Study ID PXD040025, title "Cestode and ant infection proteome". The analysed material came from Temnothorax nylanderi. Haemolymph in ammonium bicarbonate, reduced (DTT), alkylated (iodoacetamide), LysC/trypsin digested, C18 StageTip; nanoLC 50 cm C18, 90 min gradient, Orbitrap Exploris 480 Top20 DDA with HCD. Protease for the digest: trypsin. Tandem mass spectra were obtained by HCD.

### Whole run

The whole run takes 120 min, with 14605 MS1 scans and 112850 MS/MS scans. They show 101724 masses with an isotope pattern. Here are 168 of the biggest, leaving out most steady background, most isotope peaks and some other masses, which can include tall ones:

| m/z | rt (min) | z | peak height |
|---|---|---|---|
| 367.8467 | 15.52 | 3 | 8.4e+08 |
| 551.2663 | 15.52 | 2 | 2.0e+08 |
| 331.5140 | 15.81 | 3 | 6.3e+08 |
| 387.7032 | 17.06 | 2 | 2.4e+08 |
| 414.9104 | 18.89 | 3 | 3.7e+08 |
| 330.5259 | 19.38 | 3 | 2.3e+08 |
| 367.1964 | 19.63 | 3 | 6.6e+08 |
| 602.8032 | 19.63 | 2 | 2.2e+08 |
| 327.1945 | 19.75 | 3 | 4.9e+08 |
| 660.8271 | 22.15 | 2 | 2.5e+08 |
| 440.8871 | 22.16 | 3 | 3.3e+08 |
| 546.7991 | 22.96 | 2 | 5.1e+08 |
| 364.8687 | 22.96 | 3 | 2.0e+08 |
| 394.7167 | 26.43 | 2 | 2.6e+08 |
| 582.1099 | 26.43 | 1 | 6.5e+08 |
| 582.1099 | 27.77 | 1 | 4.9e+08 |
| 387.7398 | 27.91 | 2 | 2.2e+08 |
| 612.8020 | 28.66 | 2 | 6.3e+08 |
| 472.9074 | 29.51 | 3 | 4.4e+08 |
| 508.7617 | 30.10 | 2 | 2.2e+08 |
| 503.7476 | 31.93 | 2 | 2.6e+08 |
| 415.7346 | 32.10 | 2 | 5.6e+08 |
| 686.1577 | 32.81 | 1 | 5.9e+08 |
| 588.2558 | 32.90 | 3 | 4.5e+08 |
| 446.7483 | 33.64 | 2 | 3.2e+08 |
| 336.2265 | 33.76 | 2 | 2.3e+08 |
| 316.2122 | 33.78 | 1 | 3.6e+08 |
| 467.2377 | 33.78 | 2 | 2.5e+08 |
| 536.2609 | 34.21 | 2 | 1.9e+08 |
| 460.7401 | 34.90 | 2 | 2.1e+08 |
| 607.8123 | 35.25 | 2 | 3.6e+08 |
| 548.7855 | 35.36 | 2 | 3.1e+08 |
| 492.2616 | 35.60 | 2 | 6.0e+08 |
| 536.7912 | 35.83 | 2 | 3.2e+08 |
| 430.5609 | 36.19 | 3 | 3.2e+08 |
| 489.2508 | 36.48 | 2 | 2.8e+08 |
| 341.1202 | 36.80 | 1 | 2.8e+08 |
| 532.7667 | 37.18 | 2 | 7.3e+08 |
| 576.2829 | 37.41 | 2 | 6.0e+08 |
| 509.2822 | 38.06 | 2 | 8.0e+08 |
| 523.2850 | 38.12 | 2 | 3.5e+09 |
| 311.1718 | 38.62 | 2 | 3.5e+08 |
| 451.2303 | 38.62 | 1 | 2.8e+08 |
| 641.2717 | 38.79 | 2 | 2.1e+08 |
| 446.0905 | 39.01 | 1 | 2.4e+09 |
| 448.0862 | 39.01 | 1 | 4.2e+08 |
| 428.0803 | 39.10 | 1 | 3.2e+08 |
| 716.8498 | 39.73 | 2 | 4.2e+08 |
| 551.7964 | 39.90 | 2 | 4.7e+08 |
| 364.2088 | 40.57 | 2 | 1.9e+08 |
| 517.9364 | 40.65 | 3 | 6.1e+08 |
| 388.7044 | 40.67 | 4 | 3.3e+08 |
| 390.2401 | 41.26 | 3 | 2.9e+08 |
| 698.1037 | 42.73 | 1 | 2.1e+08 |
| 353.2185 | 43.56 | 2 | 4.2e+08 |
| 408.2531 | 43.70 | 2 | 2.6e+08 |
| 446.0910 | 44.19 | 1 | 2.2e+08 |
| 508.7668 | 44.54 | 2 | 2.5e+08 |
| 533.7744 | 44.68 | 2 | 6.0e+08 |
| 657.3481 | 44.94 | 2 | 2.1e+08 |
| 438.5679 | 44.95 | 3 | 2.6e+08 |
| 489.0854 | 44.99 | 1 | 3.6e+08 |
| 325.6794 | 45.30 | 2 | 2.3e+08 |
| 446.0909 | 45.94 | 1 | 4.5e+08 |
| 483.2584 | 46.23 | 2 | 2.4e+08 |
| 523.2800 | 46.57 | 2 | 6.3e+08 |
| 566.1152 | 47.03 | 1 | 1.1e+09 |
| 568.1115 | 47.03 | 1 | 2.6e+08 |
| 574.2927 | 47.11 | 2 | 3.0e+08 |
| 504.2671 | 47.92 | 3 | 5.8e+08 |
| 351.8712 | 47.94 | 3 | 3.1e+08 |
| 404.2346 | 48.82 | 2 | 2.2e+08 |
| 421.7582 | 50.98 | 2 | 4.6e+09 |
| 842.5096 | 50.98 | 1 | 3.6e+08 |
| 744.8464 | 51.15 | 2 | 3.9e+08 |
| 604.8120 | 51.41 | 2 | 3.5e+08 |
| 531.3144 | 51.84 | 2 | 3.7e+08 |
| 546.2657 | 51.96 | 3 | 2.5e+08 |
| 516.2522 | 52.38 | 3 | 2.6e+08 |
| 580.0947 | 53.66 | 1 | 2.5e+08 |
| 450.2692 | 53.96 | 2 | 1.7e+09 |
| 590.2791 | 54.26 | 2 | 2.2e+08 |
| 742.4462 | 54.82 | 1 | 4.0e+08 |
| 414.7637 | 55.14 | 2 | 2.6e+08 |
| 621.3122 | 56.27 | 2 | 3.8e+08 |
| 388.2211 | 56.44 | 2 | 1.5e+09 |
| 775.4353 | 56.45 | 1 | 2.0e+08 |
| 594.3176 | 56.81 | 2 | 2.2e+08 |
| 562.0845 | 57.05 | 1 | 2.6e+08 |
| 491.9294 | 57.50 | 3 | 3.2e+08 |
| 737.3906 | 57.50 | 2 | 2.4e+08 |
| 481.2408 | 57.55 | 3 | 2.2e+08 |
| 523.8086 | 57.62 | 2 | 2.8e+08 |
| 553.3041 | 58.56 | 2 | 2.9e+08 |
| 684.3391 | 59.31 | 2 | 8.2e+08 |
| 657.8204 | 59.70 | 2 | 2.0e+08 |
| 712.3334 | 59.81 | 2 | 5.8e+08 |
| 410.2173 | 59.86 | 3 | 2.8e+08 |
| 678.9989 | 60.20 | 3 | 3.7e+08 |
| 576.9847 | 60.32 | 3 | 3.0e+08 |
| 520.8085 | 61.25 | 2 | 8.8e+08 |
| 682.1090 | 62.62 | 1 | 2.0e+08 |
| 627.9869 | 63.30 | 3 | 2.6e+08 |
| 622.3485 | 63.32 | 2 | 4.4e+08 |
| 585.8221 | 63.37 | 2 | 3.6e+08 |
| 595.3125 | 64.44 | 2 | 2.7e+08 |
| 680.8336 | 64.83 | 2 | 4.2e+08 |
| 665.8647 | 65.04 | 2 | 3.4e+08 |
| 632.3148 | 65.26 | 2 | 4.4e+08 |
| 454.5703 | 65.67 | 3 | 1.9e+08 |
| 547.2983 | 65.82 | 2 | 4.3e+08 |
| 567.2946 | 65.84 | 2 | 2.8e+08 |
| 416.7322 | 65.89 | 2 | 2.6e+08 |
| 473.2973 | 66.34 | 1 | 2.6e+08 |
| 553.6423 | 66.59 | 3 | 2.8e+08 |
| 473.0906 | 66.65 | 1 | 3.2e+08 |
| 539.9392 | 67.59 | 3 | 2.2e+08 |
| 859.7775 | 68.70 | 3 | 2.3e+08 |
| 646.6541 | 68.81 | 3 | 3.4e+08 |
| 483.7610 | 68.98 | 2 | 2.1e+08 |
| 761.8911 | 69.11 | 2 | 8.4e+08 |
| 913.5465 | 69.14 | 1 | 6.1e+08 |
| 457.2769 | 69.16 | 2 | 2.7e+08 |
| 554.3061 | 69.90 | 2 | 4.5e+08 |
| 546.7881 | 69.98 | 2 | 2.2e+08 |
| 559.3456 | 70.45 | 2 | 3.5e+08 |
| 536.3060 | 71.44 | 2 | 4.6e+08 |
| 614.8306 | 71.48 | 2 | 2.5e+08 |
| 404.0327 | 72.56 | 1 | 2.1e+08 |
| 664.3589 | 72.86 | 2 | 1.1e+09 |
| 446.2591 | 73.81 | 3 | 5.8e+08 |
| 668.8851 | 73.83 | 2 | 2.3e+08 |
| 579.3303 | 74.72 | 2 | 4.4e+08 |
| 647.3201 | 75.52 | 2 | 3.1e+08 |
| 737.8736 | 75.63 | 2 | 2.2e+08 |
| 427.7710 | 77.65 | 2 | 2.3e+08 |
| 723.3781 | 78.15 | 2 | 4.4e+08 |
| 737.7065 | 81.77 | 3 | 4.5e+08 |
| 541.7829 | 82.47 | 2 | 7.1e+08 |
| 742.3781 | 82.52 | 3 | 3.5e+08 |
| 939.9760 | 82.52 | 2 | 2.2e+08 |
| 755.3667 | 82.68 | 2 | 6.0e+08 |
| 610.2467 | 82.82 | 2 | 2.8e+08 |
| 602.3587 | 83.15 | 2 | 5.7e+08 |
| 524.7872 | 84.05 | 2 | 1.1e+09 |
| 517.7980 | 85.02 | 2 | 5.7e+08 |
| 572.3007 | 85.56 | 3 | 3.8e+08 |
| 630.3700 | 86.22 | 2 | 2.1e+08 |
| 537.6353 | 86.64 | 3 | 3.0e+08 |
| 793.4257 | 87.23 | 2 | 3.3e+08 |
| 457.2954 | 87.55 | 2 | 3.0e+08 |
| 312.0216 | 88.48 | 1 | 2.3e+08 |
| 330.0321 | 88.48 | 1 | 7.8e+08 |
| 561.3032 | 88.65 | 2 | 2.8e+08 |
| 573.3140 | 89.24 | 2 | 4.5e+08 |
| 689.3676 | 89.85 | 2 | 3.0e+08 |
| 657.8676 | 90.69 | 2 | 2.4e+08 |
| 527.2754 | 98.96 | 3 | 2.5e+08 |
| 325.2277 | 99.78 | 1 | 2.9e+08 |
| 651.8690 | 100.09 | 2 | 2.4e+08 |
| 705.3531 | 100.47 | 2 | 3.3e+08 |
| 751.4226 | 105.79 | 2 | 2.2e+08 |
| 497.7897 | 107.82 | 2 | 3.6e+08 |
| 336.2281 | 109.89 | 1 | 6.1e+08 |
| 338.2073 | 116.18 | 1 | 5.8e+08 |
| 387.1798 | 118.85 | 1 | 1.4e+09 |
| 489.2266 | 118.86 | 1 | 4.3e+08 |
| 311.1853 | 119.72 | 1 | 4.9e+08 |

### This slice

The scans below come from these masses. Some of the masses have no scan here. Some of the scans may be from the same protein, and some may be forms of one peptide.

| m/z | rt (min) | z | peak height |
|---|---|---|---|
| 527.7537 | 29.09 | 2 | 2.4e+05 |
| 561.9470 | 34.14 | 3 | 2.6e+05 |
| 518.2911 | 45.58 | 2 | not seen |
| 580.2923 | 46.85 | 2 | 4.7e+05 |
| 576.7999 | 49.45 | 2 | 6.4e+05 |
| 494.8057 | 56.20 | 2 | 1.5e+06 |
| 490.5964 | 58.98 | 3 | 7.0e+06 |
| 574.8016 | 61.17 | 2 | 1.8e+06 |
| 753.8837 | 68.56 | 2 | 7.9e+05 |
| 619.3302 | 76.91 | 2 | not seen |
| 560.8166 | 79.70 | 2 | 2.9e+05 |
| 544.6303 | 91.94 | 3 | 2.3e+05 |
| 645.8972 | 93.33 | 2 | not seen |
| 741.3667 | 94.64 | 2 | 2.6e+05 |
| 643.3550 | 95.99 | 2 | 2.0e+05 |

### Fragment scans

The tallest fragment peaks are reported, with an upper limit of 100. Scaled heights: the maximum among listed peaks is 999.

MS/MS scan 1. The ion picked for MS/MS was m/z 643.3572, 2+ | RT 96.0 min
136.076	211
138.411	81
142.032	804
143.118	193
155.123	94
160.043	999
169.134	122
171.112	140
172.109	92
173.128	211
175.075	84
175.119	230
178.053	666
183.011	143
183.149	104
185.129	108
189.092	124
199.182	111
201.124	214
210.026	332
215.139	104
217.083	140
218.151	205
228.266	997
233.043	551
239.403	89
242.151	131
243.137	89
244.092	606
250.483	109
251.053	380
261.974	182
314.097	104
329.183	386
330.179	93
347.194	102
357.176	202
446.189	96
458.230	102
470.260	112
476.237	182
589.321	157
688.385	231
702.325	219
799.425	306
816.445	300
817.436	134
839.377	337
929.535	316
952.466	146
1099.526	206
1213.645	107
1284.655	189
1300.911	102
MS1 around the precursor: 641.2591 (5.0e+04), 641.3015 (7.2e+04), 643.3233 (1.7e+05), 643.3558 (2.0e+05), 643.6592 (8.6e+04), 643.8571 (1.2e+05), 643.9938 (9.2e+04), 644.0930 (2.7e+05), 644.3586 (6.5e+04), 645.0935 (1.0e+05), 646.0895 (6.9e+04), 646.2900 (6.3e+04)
Peak assignments: y2 +AK = 218.151; y3 +E = 347.194; y4 +E = 476.237; y5 +L = 589.321; y6 +V = 688.385; y7 +Q = 816.445; y8 +I = 929.535; b3 +AGD = 244.092; b4 +L = 357.176; b5 +I = 470.260; y2-NH3 = 201.124; y3-H2O = 329.183; y4-H2O = 458.230; y7-NH3 = 799.425
Plausible peptides:
1) AGDLIQVLEEAK (99%)

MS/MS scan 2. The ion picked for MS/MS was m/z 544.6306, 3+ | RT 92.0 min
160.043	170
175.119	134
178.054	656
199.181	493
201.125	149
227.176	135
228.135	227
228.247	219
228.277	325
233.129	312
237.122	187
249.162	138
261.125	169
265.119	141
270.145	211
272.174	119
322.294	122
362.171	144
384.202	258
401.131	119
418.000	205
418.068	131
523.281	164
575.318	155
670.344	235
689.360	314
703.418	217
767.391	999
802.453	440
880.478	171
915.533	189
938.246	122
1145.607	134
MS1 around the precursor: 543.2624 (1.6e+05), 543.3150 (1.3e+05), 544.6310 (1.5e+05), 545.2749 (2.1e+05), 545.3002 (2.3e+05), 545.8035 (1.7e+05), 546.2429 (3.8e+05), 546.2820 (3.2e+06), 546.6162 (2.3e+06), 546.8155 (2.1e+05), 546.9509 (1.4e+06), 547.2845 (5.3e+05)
Peak assignments: y1 +R = 175.119; y2 +P = 272.174; y5 +GHG = 523.281; y6 +F = 670.344; y7 +P = 767.391; y7^2 = 384.202; y8 +L = 880.478; b2 +IL = 227.176; a2 = 199.181; internal PYT = 362.171
Plausible peptides:
1) ILPYTYLPFGHGPR at M+1 (99%)

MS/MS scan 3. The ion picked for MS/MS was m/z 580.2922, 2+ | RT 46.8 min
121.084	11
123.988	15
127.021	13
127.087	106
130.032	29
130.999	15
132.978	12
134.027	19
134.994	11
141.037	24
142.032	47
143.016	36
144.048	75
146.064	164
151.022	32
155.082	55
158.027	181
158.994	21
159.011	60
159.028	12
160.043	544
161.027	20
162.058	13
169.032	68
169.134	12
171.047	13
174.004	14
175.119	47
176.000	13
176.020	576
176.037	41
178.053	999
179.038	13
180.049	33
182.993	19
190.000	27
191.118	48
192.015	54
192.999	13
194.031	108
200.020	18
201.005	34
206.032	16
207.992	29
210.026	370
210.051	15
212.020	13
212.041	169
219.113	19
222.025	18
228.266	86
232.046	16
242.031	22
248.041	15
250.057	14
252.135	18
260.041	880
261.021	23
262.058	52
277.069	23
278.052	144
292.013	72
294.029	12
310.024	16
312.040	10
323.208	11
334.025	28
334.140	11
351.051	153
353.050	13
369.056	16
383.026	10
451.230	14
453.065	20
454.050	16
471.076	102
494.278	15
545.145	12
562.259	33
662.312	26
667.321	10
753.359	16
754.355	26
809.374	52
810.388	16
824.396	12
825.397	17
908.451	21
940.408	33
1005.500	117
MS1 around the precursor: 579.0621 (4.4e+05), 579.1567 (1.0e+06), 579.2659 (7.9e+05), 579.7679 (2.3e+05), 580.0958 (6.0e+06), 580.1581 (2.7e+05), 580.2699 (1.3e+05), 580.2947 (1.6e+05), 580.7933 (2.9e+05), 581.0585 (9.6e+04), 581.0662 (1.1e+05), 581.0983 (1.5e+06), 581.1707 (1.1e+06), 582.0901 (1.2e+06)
Peak assignments: y1 +R = 175.119; y5 = 662.312; y6 +F = 809.374; y7 +V = 908.451; y8 +P = 1005.500; b2 +GP = 155.082; b3 +P = 252.135; a2 = 127.087
Plausible peptides:
1) GPPVFTEQER (90%)

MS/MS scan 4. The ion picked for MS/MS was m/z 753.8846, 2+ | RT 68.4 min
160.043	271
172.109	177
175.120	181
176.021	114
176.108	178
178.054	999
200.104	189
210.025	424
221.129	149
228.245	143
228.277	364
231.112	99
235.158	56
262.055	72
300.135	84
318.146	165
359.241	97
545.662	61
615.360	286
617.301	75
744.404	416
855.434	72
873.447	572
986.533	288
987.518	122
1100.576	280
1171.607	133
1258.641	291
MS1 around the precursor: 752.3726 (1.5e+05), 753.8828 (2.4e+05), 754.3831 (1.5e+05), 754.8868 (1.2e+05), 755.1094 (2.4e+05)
Peak assignments: y1 +R = 175.120; y3 +AL = 359.241; y6 +GAQ = 615.360; y7 +E = 744.404; y8 +E = 873.447; y9 +L = 986.533; y10 +N = 1100.576; y11 +A = 1171.607; y12 +S = 1258.641; y8-H2O = 855.434; b2-H2O = 231.112; b3-H2O = 318.146; b6-NH3 = 617.301; a2 = 221.129; internal AQ-CO = 172.109; internal AQ = 200.104
Plausible peptides:
1) FTSANLEEGAQALR (99%)

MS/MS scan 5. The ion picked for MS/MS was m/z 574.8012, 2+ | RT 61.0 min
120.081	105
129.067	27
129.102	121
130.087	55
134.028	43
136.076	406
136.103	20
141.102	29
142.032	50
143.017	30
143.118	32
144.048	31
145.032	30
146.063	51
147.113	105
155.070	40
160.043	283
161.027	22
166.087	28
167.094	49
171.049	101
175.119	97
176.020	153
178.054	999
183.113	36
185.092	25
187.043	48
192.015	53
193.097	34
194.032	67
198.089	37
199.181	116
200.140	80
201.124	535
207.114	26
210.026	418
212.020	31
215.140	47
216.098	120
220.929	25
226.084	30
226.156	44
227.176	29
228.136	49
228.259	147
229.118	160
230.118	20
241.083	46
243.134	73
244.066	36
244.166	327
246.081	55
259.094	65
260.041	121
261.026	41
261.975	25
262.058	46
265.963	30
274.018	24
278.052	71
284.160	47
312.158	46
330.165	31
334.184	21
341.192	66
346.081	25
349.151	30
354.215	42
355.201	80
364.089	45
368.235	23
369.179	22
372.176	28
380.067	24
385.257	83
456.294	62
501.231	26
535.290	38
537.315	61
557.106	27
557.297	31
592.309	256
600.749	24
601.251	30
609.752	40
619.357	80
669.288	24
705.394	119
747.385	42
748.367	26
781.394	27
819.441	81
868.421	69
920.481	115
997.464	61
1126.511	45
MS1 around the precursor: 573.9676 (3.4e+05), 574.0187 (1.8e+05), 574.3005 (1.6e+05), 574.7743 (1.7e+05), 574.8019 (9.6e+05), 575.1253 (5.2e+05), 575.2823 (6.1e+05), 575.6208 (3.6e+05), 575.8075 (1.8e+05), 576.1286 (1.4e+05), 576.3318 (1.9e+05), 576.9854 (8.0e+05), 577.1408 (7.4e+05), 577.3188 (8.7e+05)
Peak assignments: y1 +K = 147.113; y2 +P = 244.166; y4 +YQ = 535.290; y5 +G = 592.309; y6 +L = 705.394; y7 +N = 819.441; y8 +T = 920.481; b2 +DL = 229.118; b3 +T = 330.165; b5 +NL = 557.297; y1-H2O = 129.102; y1-NH3 = 130.087; y2-H2O = 226.156; y3-H2O = 354.215; y3-NH3 = 355.201; b3-H2O = 312.158; a2 = 201.124; internal GYQ = 349.151; immonium Y = 136.076
Plausible peptides:
1) DLTNLGYQPK (99%)

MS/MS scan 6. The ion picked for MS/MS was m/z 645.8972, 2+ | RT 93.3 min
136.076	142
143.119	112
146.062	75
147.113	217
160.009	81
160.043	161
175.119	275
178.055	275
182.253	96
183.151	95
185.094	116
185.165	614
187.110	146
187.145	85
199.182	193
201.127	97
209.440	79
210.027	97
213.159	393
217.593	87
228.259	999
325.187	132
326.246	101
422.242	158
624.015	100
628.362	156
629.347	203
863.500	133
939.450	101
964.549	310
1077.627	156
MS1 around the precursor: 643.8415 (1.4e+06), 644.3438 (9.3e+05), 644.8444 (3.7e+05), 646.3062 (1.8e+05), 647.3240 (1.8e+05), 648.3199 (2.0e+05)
Peak assignments: y1 +K = 147.113; y3 +FQ = 422.242; y7 = 863.500; y8 +T = 964.549; y9 +L = 1077.627; b2 +VL = 213.159; b3 +L = 326.246; a2 = 185.165
Plausible peptides:
1) VLLTTVQIFQK at M+1 (99%)

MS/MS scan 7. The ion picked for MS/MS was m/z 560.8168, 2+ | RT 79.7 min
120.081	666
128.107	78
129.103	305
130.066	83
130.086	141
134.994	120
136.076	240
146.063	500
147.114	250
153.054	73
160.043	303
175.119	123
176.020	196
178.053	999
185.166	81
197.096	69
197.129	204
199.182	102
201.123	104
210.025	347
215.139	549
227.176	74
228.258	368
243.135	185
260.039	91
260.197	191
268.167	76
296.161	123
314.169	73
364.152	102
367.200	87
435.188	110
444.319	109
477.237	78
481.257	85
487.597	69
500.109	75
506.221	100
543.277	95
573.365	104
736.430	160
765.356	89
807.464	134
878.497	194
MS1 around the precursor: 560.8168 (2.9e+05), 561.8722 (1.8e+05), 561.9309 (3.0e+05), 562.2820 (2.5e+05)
Peak assignments: y1 +K = 147.114; y2 +I = 260.197; y4 +AI = 444.319; y5 +E = 573.365; y6 +Y = 736.430; y7 +A = 807.464; y8 +A = 878.497; b2 +EL = 243.135; b3 +A = 314.169; y1-H2O = 129.103; y1-NH3 = 130.086; b3-H2O = 296.161; b4-H2O = 367.200; a2 = 215.139; internal AYE = 364.152; internal AAYE = 435.188; internal YEAI = 477.237; immonium Y = 136.076
Plausible peptides:
1) ELAAYEAIIK (99%)

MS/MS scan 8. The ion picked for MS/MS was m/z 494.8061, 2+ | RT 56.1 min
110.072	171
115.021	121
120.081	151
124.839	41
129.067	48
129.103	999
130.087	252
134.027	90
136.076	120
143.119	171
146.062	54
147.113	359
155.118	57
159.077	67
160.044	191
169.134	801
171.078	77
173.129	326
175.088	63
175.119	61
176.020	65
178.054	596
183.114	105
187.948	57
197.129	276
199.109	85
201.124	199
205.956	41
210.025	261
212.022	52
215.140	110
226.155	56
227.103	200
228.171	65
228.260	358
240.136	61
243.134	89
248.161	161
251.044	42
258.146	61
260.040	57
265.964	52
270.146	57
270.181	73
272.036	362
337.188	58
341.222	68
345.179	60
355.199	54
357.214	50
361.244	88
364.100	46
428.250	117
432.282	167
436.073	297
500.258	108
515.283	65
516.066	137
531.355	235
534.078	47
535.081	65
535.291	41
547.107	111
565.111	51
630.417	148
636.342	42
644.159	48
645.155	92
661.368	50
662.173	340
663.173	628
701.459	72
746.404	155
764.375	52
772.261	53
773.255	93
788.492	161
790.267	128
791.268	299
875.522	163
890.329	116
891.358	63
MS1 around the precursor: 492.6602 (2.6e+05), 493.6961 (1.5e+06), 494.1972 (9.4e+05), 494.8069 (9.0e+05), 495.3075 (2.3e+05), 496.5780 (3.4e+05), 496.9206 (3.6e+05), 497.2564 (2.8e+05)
Peak assignments: y1 +K = 147.113; y2 +T = 248.161; y3 +I = 361.244; y4 +A = 432.282; y5 +V = 531.355; y6 +V = 630.417; y7 +A = 701.459; y8 +S = 788.492; y9 +S = 875.522; b2 +LS = 201.124; y1-H2O = 129.103; y1-NH3 = 130.087; b2-H2O = 183.114; b3-H2O = 270.146; a2 = 173.129; internal SAV-H2O = 240.136; internal SAV = 258.146; internal AVV = 270.181; internal AVVA = 341.222; internal SSAV = 345.179; internal SAVV = 357.214
Plausible peptides:
1) LSSAVVAITK (99%)

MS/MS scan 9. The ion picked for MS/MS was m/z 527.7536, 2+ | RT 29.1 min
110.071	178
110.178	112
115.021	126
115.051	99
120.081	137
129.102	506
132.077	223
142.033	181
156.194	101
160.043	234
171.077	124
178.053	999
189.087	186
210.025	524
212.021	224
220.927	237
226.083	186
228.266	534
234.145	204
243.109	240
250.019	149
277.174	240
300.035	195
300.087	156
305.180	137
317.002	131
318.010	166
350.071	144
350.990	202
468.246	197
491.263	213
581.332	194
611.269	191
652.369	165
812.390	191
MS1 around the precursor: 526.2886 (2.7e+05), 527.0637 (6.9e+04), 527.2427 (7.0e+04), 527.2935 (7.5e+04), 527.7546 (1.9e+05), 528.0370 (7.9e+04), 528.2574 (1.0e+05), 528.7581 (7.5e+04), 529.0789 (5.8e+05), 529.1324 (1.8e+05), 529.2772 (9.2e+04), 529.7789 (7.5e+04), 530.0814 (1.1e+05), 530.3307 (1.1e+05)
Peak assignments: y2 +SK = 234.145; y3 +A = 305.180; y4 +Y = 468.246; y5 +L = 581.332; y6 +A = 652.369; y7 +C[Carbamidomethyl] = 812.390; b2 +NQ = 243.109; y1-H2O = 129.102; b2-NH3 = 226.083
Plausible peptides:
1) NQC[Carbamidomethyl]ALYASK (99%)

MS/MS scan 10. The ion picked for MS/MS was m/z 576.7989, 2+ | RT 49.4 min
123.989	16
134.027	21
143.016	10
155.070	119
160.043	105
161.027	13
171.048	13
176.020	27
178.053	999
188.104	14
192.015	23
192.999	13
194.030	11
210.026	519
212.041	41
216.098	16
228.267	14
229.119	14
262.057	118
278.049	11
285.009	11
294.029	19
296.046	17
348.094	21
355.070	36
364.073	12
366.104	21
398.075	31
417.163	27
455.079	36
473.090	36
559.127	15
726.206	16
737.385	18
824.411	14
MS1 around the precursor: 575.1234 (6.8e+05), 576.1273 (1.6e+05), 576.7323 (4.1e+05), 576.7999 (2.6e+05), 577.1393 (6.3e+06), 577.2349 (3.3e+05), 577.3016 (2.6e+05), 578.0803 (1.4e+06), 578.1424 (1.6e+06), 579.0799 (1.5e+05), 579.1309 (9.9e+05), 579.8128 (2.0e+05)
Peak assignments: y7 = 737.385; y8 +S = 824.411; b2 +NT = 216.098; a2 = 188.104
Plausible peptides:
1) NTLSPSFTASK (55%)

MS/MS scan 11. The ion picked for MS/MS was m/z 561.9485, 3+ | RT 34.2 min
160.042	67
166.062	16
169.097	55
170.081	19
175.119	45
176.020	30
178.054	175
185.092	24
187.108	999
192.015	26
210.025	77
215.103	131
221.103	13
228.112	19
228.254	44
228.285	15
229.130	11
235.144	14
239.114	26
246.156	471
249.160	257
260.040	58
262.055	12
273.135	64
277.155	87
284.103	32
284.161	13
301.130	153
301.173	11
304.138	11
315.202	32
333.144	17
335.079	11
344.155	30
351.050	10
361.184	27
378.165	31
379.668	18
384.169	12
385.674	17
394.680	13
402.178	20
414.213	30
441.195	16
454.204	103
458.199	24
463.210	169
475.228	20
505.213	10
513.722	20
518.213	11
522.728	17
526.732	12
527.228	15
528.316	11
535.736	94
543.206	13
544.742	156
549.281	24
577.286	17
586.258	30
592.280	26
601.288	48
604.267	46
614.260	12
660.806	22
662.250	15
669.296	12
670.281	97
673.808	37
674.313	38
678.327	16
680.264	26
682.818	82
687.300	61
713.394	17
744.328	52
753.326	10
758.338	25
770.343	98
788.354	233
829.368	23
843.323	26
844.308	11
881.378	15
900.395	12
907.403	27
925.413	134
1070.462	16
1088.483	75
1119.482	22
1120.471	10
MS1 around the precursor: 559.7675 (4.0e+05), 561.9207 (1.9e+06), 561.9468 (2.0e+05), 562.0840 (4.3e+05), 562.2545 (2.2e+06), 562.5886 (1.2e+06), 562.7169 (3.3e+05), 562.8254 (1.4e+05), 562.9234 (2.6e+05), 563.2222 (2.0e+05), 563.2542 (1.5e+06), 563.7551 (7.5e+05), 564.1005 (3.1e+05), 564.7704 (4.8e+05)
Peak assignments: none made
Plausible peptides: not identified

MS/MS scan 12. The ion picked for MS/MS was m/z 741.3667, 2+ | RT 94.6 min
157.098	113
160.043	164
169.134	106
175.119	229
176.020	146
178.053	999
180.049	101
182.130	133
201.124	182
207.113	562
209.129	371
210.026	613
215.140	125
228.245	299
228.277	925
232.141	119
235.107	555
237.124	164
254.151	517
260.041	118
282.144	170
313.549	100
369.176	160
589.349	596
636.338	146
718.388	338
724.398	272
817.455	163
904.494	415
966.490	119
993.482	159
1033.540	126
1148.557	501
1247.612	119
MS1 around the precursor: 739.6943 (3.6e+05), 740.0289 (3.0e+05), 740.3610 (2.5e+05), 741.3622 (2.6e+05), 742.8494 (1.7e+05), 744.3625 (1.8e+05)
Peak assignments: y1 +R = 175.119; y2 +G = 232.141; y5 +PLF = 589.349; y6 +E = 718.388; y7 +V = 817.455; y8 +S = 904.494; y9 +E = 1033.540; y10 +D = 1148.557; y11 +V = 1247.612; b2 +SF = 235.107; a2 = 207.113
Plausible peptides:
1) SFVDESVEPLFGR (99%)

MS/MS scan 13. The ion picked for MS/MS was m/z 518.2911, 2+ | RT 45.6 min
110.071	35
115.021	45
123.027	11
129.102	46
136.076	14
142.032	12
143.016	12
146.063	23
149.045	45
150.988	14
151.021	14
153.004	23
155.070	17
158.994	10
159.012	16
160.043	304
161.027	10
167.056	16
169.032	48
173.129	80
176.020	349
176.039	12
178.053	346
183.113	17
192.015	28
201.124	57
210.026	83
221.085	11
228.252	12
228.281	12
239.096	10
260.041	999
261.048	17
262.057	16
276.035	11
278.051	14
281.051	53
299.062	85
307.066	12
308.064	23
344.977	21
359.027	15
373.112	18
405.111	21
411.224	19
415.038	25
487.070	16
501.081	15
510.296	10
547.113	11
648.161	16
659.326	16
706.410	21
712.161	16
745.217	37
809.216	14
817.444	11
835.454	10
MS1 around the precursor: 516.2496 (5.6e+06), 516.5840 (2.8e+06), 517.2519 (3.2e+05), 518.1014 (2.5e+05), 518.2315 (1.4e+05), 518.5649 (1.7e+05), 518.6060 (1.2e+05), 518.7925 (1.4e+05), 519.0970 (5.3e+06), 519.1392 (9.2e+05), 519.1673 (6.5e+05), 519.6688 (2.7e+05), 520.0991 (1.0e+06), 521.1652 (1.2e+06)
Peak assignments: y3 +YTK = 411.224; y4 +V = 510.296; y6 +PV = 706.410; y7 +E = 835.454; b2 +TV = 201.124; y1-H2O = 129.102; y7-H2O = 817.444; b2-H2O = 183.113; a2 = 173.129; immonium Y = 136.076
Plausible peptides:
1) TVEPVVYTK (90%)

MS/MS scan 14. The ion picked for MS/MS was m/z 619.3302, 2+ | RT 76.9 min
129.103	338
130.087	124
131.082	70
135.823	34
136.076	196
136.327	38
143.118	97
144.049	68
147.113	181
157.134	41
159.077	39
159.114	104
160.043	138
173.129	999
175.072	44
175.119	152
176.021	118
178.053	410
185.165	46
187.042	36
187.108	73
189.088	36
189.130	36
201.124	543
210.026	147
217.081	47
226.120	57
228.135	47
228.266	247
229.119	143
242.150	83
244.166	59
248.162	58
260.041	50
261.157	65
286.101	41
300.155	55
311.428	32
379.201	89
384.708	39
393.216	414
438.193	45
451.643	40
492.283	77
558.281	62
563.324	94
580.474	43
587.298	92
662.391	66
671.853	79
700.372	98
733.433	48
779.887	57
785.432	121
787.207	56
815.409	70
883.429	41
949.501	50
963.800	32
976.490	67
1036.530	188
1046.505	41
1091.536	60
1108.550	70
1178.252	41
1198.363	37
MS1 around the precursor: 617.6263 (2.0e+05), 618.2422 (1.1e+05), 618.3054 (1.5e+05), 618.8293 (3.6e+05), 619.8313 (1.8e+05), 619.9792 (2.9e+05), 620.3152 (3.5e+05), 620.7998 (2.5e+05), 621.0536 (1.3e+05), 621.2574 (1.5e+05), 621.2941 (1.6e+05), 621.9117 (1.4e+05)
Peak assignments: y1 +K = 147.113; y2 +T = 248.162; y3 +M = 379.201; y4 +I = 492.283; y5 +A = 563.324; y6 +V = 662.391; y7 +A = 733.433; y9 +SE = 949.501; y10 +S = 1036.530; b2 +SI = 201.124; y1-H2O = 129.103; y1-NH3 = 130.087; a2 = 173.129; internal AVA = 242.150; internal EAV = 300.155
Plausible peptides:
1) SISSEAVAIMTK at M+1 (99%)

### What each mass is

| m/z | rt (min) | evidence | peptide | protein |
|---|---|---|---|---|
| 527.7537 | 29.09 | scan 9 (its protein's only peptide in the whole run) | NQC[Carbamidomethyl]ALYASK | Vacuolar protein sorting-associated protein 35 (A0A6J1RAE3) (rests on one peptide) |
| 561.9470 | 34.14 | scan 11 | not assigned | - |
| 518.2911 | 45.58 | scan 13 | TVEPVVYTK | a variant or close relative of Cytochrome P450 9e2-like (A0A6J1QNM4) |
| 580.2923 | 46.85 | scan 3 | GPPVFTEQER | RNA helicase (A0A4S2JU13) |
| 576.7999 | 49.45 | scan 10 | NTLSPSFTASK (uncertain) | Cytochrome P450 9e2-like (A0A6J1QNM4), if the peptide is right |
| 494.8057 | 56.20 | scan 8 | LSSAVVAITK | N-acetylneuraminate lyase (A0A6J1QLI4) |
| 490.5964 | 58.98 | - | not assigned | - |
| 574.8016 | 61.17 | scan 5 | DLTNLGYQPK | N-acetylneuraminate lyase (A0A6J1QLI4) |
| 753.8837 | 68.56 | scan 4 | FTSANLEEGAQALR | N-acetylneuraminate lyase (A0A6J1QLI4) |
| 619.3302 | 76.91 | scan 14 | SISSEAVAIMTK at M+1 | N-acetylneuraminate lyase (A0A6J1QLI4) |
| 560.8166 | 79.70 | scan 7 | ELAAYEAIIK | RNA helicase (A0A4S2JU13) |
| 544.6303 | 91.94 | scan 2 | ILPYTYLPFGHGPR at M+1 | Cytochrome P450 9e2-like (A0A6J1QNM4) |
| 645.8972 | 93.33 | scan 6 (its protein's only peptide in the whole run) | VLLTTVQIFQK at M+1 | Vacuolar protein sorting-associated protein 35 (A0A6J1RAE3) (rests on one peptide) |
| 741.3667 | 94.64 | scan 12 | SFVDESVEPLFGR | Cytochrome P450 9e2-like (A0A6J1QNM4) |
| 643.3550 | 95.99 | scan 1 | AGDLIQVLEEAK | RNA helicase (A0A4S2JU13) |

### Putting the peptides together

- Scans 1, 3 and 7: 3 peptides of RNA helicase (DBV15_07195, A0A4S2JU13, Temnothorax longispinosus). These scans cover residues 1114-1125, 1333-1342 and 1632-1641 of its 1649 residues.
- Scans 2, 12 and 13: 3 peptides of Cytochrome P450 9e2-like (LOC112462142, A0A6J1QNM4, Temnothorax curvispinosus) or of its close relatives. Scan 10 may belong here too.
- Scans 4, 5, 8 and 14: 4 peptides of N-acetylneuraminate lyase (LOC112462024, A0A6J1QLI4, Temnothorax curvispinosus). These scans cover residues 75-88, 149-158 and 187-208 of its 212 residues.
- Scans 6 and 9: 2 peptides of Vacuolar protein sorting-associated protein 35 (LOC112467006, A0A6J1RAE3, Temnothorax curvispinosus). These scans cover residues 743-753 and 1022-1030 of its 1167 residues.